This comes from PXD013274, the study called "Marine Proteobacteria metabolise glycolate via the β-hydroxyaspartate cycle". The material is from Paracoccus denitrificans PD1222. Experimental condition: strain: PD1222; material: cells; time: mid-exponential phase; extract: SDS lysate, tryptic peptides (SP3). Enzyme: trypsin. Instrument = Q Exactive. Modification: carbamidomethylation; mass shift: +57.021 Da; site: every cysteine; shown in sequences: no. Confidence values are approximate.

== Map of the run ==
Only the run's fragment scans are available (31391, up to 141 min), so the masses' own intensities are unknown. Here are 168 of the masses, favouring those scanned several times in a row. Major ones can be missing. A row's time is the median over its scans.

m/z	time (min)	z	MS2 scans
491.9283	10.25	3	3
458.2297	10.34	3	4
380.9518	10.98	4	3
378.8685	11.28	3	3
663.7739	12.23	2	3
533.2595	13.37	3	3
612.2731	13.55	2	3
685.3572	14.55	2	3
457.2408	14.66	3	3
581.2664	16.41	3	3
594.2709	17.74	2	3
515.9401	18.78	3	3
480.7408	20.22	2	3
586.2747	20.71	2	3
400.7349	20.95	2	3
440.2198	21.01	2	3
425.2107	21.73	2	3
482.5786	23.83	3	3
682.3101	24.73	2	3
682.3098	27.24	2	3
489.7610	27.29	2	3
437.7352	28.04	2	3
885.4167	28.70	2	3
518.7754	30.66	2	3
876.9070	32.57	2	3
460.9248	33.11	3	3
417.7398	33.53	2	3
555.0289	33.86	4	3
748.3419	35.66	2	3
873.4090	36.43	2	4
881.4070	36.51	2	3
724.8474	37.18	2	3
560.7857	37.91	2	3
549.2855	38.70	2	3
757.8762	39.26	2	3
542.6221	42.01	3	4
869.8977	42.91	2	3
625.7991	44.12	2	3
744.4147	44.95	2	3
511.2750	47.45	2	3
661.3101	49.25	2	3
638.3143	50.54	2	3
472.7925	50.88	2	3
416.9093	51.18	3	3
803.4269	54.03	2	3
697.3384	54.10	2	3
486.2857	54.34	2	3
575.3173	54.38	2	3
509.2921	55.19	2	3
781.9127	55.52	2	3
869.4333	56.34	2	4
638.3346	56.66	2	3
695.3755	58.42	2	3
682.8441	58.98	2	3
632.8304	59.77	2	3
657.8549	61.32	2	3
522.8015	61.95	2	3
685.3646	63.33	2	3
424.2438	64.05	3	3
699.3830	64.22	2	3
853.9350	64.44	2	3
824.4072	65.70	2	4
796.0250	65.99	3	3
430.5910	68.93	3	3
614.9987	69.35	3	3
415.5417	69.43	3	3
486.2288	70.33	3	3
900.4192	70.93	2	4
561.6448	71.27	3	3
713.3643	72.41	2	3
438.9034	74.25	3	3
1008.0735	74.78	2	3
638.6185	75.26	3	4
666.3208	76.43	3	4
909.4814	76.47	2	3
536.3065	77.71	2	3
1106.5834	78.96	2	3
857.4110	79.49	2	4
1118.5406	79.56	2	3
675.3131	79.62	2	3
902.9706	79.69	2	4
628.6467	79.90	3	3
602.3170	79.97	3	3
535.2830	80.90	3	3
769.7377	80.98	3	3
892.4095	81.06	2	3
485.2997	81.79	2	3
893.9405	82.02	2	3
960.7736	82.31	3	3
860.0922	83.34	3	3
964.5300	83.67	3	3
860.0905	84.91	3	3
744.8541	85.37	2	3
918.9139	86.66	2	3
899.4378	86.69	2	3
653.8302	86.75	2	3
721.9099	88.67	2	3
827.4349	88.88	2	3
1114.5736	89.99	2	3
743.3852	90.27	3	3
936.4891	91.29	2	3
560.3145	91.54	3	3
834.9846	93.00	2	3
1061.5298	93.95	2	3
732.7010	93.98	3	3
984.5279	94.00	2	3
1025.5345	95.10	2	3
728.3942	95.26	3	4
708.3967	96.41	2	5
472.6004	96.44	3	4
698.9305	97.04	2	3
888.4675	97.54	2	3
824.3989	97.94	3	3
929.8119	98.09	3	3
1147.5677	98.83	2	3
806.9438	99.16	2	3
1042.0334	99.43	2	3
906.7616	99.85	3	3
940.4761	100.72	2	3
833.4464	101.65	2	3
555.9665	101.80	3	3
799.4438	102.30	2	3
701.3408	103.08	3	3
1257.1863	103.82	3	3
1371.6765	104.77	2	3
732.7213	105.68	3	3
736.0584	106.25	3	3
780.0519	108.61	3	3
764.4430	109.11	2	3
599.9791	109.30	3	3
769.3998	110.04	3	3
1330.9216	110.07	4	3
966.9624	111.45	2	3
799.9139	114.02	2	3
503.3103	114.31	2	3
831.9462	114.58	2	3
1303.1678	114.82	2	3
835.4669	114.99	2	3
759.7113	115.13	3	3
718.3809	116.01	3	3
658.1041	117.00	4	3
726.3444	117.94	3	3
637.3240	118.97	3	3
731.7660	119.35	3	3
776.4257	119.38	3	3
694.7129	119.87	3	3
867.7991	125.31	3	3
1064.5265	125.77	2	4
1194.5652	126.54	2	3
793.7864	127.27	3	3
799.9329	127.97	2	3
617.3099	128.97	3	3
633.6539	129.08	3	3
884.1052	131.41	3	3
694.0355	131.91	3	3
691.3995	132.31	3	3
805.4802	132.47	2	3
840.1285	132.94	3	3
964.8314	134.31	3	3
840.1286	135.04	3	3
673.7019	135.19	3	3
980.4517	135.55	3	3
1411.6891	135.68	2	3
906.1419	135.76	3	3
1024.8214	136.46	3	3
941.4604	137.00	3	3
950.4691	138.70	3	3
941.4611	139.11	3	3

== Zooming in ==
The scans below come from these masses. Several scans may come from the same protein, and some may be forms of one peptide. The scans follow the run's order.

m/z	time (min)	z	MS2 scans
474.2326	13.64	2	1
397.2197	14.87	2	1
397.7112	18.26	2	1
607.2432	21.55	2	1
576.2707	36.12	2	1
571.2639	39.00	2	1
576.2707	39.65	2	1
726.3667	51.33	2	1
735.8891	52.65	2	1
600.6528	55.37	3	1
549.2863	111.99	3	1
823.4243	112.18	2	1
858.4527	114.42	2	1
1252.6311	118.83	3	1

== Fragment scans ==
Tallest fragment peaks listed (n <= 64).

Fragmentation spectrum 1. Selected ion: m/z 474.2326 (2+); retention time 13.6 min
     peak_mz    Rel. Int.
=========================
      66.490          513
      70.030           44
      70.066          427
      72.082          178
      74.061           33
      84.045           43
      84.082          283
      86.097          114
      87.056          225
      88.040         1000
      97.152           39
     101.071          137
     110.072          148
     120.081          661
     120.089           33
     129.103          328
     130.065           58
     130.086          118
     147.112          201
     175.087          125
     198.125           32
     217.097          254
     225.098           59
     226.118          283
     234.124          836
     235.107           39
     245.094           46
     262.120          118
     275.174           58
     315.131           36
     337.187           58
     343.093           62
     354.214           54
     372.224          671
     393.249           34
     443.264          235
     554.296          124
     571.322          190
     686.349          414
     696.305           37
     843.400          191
Peak identities:
147.112 y1
275.174 y2
372.224 y3
443.264 y4
571.322 y5
686.349 y6
262.120 b2
129.103 y1-H2O
130.086 y1-NH3
354.214 y3-H2O
554.296 y5-NH3
245.094 b2-NH3
87.056 a1
234.124 a2
198.125 internal PQ-CO
226.118 internal PQ
315.131 internal DQA
70.066 imm P
84.045 imm Q-NH3
84.082 imm K-NH3
88.040 imm D
101.071 imm Q
120.081 imm F
Peptide: NFDQAPQK
ID confidence: 99%
Protein: peptidoglycan glycosyltransferase (Pden_2033, A1B3N1)

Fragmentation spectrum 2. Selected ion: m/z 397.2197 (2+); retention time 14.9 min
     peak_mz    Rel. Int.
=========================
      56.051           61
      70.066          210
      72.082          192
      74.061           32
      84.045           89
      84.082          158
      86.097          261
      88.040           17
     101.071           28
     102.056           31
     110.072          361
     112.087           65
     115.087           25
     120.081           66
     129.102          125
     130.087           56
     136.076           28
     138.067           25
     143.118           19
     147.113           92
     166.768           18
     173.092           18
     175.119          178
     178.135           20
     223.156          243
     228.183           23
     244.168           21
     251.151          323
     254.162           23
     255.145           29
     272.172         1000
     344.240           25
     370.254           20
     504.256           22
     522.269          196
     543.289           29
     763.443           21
Peak identities:
175.119 y1
272.172 y2
543.289 y5
251.151 b2
522.269 b5
254.162 y2-H2O
255.145 y2-NH3
504.256 b5-H2O
223.156 a2
70.066 imm P
72.082 imm V
86.097 imm L/I
88.040 imm D
110.072 imm H
112.087 imm R-NH3
Peptide: HLGVDPR
ID confidence: 95%
Protein: peptidoglycan glycosyltransferase (Pden_2033, A1B3N1)

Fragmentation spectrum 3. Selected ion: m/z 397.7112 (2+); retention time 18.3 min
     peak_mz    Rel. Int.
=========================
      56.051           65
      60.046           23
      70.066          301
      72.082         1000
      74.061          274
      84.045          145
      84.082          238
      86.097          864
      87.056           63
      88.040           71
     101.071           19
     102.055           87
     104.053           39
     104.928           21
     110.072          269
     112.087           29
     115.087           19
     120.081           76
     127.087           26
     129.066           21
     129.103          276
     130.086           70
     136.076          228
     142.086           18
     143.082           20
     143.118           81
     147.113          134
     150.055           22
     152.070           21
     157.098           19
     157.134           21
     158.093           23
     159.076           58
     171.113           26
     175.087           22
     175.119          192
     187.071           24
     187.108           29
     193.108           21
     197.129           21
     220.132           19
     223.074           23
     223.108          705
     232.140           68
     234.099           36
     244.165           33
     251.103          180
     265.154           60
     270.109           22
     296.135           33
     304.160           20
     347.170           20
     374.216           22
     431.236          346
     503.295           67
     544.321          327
Peak identities:
175.119 y1
374.216 y4
431.236 y5
544.321 y6
251.103 b2
158.093 y1-NH3
60.046 a1
223.108 a2
101.071 internal GA-CO
129.066 internal GA
143.118 internal LG-CO
171.113 internal LG
86.097 imm L/I
112.087 imm R-NH3
136.076 imm Y
Peptide: SYLGAGAR
ID confidence: 95%
Protein: peptidoglycan glycosyltransferase (Pden_2033, A1B3N1)

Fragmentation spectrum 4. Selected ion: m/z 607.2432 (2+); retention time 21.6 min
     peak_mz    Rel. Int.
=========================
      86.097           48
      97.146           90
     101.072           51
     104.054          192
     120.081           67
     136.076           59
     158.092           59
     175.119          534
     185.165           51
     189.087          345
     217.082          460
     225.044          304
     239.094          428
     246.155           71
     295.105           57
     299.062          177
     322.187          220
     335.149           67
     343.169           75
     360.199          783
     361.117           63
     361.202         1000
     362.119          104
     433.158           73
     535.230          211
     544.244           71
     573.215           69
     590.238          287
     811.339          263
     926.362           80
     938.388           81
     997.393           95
Peak identities:
175.119 y1
335.149 y2
535.230 y4
811.339 y6
926.362 y7
997.393 y8
217.082 b2
158.092 y1-NH3
189.087 a2
361.117 internal AEC
120.081 imm F
Peptide: SEADFEAECR
ID confidence: 99%
Protein: peptidoglycan glycosyltransferase (Pden_2033, A1B3N1)

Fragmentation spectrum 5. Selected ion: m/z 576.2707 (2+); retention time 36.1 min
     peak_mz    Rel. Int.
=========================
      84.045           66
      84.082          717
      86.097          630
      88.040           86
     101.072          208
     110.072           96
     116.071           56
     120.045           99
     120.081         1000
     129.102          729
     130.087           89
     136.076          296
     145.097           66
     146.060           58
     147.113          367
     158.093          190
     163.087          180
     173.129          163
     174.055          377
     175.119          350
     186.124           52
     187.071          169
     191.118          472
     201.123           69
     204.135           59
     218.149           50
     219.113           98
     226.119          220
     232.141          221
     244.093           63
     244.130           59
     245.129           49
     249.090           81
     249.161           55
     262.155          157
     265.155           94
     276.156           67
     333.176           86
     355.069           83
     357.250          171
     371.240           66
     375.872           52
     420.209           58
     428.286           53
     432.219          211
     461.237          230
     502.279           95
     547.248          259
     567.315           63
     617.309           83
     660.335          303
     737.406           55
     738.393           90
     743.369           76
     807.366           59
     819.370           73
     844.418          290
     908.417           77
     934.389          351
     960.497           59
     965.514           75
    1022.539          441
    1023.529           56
Peak identities:
175.119 y1
232.141 y2
432.219 y4
547.248 y5
660.335 y6
807.366 y7
908.417 y8
244.130 b3
158.093 y1-NH3
743.369 y7-CH4SO
844.418 y8-CH4SO
226.119 b3-H2O
84.045 imm E-H2O
86.097 imm L/I
88.040 imm D
Peptide: GSVTM[Oxidation]LDAEGR
ID confidence: 99%
Protein: peptidoglycan glycosyltransferase (Pden_2033, A1B3N1)

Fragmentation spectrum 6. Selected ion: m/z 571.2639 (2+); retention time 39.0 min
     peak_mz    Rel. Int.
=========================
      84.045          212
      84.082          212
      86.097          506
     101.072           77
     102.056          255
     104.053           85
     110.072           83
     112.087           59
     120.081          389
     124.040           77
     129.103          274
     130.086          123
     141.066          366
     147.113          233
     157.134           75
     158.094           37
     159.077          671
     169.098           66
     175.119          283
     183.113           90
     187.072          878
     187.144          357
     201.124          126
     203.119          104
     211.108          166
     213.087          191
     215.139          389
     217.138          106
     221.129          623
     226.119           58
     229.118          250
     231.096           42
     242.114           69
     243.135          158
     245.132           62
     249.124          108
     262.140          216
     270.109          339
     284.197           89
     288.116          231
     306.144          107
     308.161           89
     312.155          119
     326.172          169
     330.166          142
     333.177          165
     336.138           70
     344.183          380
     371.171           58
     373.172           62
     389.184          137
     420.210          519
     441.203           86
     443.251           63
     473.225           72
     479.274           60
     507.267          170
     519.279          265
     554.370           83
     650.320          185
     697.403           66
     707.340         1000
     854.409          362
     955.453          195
Peak identities:
147.113 y1
262.140 y2
333.177 y3
420.210 y4
519.279 y5
650.320 y6
707.340 y7
854.409 y8
955.453 y9
187.072 b2
129.103 y1-H2O
130.086 y1-NH3
270.109 b3-H2O
159.077 a2
213.087 internal ET-H2O
221.129 internal TF-CO
231.096 internal ET
249.124 internal TF
306.144 internal TFG
336.138 internal FGM
373.172 internal VSAD
389.184 internal MVSA
84.045 imm E-H2O
84.082 imm K-NH3
102.056 imm E
104.053 imm M
120.081 imm F
Peptide: GETFGMVSADK
ID confidence: 99%
Protein: peptidoglycan glycosyltransferase (Pden_2033, A1B3N1)

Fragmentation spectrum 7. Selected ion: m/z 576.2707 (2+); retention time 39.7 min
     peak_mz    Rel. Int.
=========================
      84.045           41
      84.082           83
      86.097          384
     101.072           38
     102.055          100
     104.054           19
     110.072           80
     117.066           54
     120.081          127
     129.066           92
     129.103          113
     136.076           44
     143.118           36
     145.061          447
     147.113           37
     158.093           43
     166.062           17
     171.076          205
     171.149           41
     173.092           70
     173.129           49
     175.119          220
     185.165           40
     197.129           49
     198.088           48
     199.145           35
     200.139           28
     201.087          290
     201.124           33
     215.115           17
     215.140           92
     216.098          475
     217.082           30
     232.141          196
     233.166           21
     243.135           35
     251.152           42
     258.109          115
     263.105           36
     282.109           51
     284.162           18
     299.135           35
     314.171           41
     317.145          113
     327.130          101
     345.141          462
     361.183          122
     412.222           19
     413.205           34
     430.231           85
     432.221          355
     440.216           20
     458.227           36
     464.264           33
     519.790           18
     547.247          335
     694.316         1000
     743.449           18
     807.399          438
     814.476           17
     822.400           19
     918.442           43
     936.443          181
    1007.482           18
Peak identities:
175.119 y1
232.141 y2
361.183 y3
432.221 y4
547.247 y5
694.316 y6
807.399 y7
936.443 y8
1007.482 y9
145.061 b2
216.098 b3
345.141 b4
458.227 b5
158.093 y1-NH3
215.115 y2-NH3
198.088 b3-H2O
327.130 b4-H2O
440.216 b5-H2O
117.066 a2
317.145 a4
430.231 a5
101.072 internal GA-CO
129.066 internal GA
173.092 internal AE-CO
201.087 internal AE
215.140 internal EI-CO
243.135 internal EI
258.109 internal GAE
263.105 internal FD
314.171 internal AEI
84.045 imm E-H2O
86.097 imm L/I
102.055 imm E
120.081 imm F
Peptide: SGAEIFDAEGR
ID confidence: 90%

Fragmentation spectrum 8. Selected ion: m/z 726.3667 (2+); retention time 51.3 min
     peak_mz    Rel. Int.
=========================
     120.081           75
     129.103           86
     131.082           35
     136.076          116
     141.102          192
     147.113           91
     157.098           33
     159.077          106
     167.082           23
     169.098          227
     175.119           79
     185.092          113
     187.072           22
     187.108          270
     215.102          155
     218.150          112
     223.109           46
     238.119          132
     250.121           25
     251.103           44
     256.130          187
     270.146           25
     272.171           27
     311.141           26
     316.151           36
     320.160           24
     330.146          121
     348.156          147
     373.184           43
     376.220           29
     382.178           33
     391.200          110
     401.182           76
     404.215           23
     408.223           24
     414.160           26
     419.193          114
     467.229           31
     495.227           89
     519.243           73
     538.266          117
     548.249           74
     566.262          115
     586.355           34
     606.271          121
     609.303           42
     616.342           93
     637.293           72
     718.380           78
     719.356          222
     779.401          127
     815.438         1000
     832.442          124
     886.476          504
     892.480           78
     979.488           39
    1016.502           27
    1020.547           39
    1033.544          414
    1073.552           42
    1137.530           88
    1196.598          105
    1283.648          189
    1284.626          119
Peak identities:
175.119 y1
718.380 y6
815.438 y7
408.223 y7²⁺
886.476 y8
1033.544 y9
1196.598 y10
1283.648 y11
169.098 b2
256.130 b3
419.193 b4
566.262 b5
637.293 b6
238.119 b3-H2O
401.182 b4-H2O
548.249 b5-H2O
141.102 a2
391.200 a4
538.266 a5
609.303 a6
157.098 internal PS-CO
167.082 internal PS-H2O
185.092 internal PS
223.109 internal SY-CO
251.103 internal SY
270.146 internal APT
311.141 internal YF
330.146 internal PSY-H2O
348.156 internal PSY
382.178 internal YFA
495.227 internal PSYF
120.081 imm F
136.076 imm Y
Peptide: APSYFAPTSNLQR
ID confidence: 98%
Protein: peptidoglycan glycosyltransferase (Pden_2033, A1B3N1)
Another precursor seems to contribute: DVTGTM[Oxidation]ILSDADAK (2+), giving y1 147.113, b2 215.102, y2 218.150, b3 316.151, y4 404.215, y5 519.243, y6 606.271, y7 719.356, y8 832.442

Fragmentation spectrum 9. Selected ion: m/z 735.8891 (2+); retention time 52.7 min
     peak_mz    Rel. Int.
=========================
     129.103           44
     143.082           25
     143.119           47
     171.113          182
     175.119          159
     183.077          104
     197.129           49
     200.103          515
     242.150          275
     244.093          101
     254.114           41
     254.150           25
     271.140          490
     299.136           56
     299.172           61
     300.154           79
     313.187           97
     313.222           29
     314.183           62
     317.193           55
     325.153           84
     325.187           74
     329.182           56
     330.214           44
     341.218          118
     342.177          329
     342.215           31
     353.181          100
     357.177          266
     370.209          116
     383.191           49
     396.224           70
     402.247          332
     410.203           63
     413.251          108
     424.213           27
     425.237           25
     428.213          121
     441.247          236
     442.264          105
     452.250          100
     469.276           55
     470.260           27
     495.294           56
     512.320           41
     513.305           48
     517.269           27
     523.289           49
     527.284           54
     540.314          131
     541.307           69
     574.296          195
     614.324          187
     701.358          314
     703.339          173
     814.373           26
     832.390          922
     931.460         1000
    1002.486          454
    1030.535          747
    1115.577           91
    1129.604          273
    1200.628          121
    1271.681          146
Peak identities:
175.119 y1
402.247 y4
517.269 y5
614.324 y6
701.358 y7
832.390 y8
931.460 y9
1030.535 y10
1129.604 y11
1200.628 y12
1271.681 y13
200.103 b2
271.140 b3
342.177 b4
441.247 b5
540.314 b6
183.077 b2-NH3
254.114 b3-NH3
325.153 b4-NH3
523.289 b6-NH3
314.183 a4
413.251 a5
512.320 a6
143.082 internal AA
244.093 internal DGA
341.218 internal AAVV
370.209 internal QAAV
Peptide: AQAAVVVMSPDGAVR
ID confidence: 99%
Protein: peptidoglycan glycosyltransferase (Pden_2033, A1B3N1)
Another precursor seems to contribute: LGADLAVEEGAEAAR (2+), giving b2 171.113, b3 242.150, y3 317.193, b4 357.177, b5 470.260, y6 574.296, y7 703.339, y10 1002.486, y11 1115.577

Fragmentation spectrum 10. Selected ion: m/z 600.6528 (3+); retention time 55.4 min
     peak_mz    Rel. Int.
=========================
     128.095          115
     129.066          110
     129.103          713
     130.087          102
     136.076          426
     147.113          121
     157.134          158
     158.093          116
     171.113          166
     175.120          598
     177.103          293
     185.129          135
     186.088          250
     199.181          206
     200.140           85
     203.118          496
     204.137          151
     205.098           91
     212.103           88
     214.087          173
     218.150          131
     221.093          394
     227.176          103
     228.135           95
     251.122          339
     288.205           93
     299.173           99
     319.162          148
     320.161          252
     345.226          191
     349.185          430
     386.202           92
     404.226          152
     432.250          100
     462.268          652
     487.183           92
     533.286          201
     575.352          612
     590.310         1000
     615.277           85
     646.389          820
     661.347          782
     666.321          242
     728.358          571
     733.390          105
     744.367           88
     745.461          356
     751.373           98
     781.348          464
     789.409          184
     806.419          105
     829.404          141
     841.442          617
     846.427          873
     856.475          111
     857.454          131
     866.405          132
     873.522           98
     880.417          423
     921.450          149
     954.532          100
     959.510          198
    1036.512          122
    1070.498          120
Peak identities:
175.120 y1
288.205 y2
345.226 y3
533.286 y5
590.310 y6
661.347 y7
789.409 y8
846.427 y9
959.510 y10
751.373 y15²⁺
728.358 b7
841.442 b8
954.532 b9
158.093 y1-NH3
829.404 y9-NH3
320.161 b6-H2O²⁺
186.088 internal AGG
299.173 internal IGQ
Peptide: IKGDDQALIGQAGGMGLR
ID confidence: 98%
Protein: peptidoglycan glycosyltransferase (Pden_2033, A1B3N1)

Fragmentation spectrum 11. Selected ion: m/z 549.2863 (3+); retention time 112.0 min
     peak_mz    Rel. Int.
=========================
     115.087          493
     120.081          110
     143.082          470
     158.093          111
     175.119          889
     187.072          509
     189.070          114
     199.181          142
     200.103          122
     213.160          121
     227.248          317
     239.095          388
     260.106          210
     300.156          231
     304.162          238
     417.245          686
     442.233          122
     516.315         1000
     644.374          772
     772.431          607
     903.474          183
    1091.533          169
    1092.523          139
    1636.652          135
Peak identities:
175.119 y1
304.162 y2
417.245 y3
516.315 y4
644.374 y5
772.431 y6
903.474 y7
1091.533 y9
143.082 b2
200.103 b3
442.233 b5
158.093 y1-NH3
115.087 a2
187.072 internal GE
189.070 internal GM
213.160 internal VI
260.106 internal MQ
300.156 internal GEL
Peptide: AAGELIGMMQQVIER
ID confidence: 99%
Protein: peptidoglycan glycosyltransferase (Pden_2033, A1B3N1)

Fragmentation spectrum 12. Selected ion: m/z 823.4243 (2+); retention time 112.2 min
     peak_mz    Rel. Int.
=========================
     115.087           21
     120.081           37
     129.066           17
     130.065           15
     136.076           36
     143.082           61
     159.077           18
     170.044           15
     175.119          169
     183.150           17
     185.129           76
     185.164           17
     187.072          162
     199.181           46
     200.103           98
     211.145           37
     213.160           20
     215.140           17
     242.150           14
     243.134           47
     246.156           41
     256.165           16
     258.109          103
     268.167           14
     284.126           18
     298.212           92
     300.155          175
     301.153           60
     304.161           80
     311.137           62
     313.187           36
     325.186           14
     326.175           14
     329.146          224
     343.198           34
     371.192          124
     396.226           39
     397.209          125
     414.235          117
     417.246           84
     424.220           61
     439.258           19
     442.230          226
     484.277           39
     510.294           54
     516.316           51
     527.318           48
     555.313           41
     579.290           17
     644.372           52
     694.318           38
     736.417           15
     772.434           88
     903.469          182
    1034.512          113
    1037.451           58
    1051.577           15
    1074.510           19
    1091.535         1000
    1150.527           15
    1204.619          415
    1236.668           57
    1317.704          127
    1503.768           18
Same neutral mass as scan 11, in a different charge state and at about the same time. Recurring here: that scan's y1, y2, y3, y4, y5, y6, y7 and y9.
Peak identities:
175.119 y1
304.161 y2
417.246 y3
516.316 y4
644.372 y5
772.434 y6
903.469 y7
1034.512 y8
1091.535 y9
1204.619 y10
1317.704 y11
1503.768 y13
143.082 b2
200.103 b3
329.146 b4
442.230 b5
555.313 b6
1074.510 y9-NH3
311.137 b4-H2O
424.220 b5-H2O
115.087 a2
301.153 a4
414.235 a5
527.318 a6
129.066 internal AG
159.077 internal GE-CO
185.164 internal VI-CO
187.072 internal GE
213.160 internal VI
215.140 internal EL-CO
243.134 internal EL
258.109 internal AGE
300.155 internal GEL
371.192 internal AGEL
Peptide: AAGELIGMMQQVIER
ID confidence: 99%
Protein: peptidoglycan glycosyltransferase (Pden_2033, A1B3N1)
Another precursor seems to contribute: FGLPIHAIGVGEQIDDLDAFDAR (3+), giving y2 246.156, y5 579.290, y6 694.318, b7 736.417, y9 1037.451

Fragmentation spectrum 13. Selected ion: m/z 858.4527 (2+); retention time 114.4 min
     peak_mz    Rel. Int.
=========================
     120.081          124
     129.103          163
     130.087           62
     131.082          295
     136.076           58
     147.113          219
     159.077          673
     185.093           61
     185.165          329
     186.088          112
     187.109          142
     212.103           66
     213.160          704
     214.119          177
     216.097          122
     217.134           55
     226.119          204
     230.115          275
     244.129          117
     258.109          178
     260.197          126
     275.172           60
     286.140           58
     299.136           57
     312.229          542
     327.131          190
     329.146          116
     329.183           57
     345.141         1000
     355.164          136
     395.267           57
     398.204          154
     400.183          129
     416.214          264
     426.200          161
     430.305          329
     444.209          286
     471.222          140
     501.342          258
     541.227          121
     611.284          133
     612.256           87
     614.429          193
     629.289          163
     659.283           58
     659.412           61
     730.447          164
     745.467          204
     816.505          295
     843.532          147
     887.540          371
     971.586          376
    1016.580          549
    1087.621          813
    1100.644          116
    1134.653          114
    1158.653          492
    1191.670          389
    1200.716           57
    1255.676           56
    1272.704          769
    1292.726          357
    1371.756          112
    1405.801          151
Peak identities:
147.113 y1
260.197 y2
430.305 y4
501.342 y5
614.429 y6
745.467 y7
816.505 y8
887.540 y9
1016.580 y10
1087.621 y11
1158.653 y12
1272.704 y13
1371.756 y14
159.077 b2
230.115 b3
345.141 b4
444.209 b5
629.289 b7
129.103 y1-H2O
130.087 y1-NH3
1255.676 y13-NH3
212.103 b3-H2O
327.131 b4-H2O
426.200 b5-H2O
541.227 b6-NH3
611.284 b7-H2O
612.256 b7-NH3
131.082 a2
416.214 a5
186.088 internal NA
214.119 internal VN
258.109 internal AAD
286.140 internal ADV
329.146 internal DVN
400.183 internal ADVN
Peptide: SAADVNAAEAAMLAGLLK
ID confidence: 99%
Protein: peptidoglycan glycosyltransferase (Pden_2033, A1B3N1)
Another precursor seems to contribute: IVVLTGYGAIATAVAAVK (2+), giving b2 213.160, b3 312.229, y7 659.412, y8 730.447, y9 843.532, y11 971.586, y12 1134.653, y13 1191.670, y14 1292.726, y15 1405.801

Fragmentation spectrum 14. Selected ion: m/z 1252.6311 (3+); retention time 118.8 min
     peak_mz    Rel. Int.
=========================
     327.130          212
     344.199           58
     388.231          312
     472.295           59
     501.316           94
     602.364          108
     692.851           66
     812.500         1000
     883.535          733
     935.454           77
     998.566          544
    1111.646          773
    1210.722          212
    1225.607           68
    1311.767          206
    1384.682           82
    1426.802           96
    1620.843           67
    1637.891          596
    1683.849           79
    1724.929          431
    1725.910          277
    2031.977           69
Peak identities:
388.231 y3
501.316 y4
602.364 y5
812.500 y7
883.535 y8
998.566 y9
1111.646 y10
1210.722 y11
1311.767 y12
1426.802 y13
1637.891 y15
1724.929 y16
1384.682 b13
692.851 b13²⁺
1683.849 b16
2031.977 b19
1620.843 y15-NH3
1225.607 b11-NH3
327.130 internal PND
344.199 internal PFV
472.295 internal KPFV
Peptide: QTGSSFKPFVYAAALDQGYSPNDTVLDAPLTINVR
ID confidence: 90%
Protein: peptidoglycan glycosyltransferase (Pden_2033, A1B3N1)

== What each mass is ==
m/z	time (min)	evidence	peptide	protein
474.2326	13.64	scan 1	NFDQAPQK	peptidoglycan glycosyltransferase (A1B3N1)
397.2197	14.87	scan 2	HLGVDPR	peptidoglycan glycosyltransferase (A1B3N1)
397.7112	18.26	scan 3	SYLGAGAR	peptidoglycan glycosyltransferase (A1B3N1)
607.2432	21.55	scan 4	SEADFEAECR	peptidoglycan glycosyltransferase (A1B3N1)
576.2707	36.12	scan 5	GSVTM[Oxidation]LDAEGR	peptidoglycan glycosyltransferase (A1B3N1)
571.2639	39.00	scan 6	GETFGMVSADK	peptidoglycan glycosyltransferase (A1B3N1)
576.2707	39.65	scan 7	SGAEIFDAEGR	-
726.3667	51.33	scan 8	APSYFAPTSNLQR	peptidoglycan glycosyltransferase (A1B3N1)
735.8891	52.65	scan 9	AQAAVVVMSPDGAVR	peptidoglycan glycosyltransferase (A1B3N1)
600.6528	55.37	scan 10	IKGDDQALIGQAGGMGLR	peptidoglycan glycosyltransferase (A1B3N1)
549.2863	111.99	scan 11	AAGELIGMMQQVIER	peptidoglycan glycosyltransferase (A1B3N1)
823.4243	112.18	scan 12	AAGELIGMMQQVIER	peptidoglycan glycosyltransferase (A1B3N1)
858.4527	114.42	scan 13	SAADVNAAEAAMLAGLLK	peptidoglycan glycosyltransferase (A1B3N1)
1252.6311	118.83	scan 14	QTGSSFKPFVYAAALDQGYSPNDTVLDAPLTINVR	peptidoglycan glycosyltransferase (A1B3N1)

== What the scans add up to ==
- Scans 1, 2, 3, 4, 5, 6, 8, 9, 10, 11, 12, 13 and 14: 12 peptides of peptidoglycan glycosyltransferase (Pden_2033, A1B3N1). These scans cover residues 16-23, 99-109, 115-125, 145-151, 197-206, 240-247, 260-290, 387-401, 424-458, 557-574 and 580-594 of its 776 residues.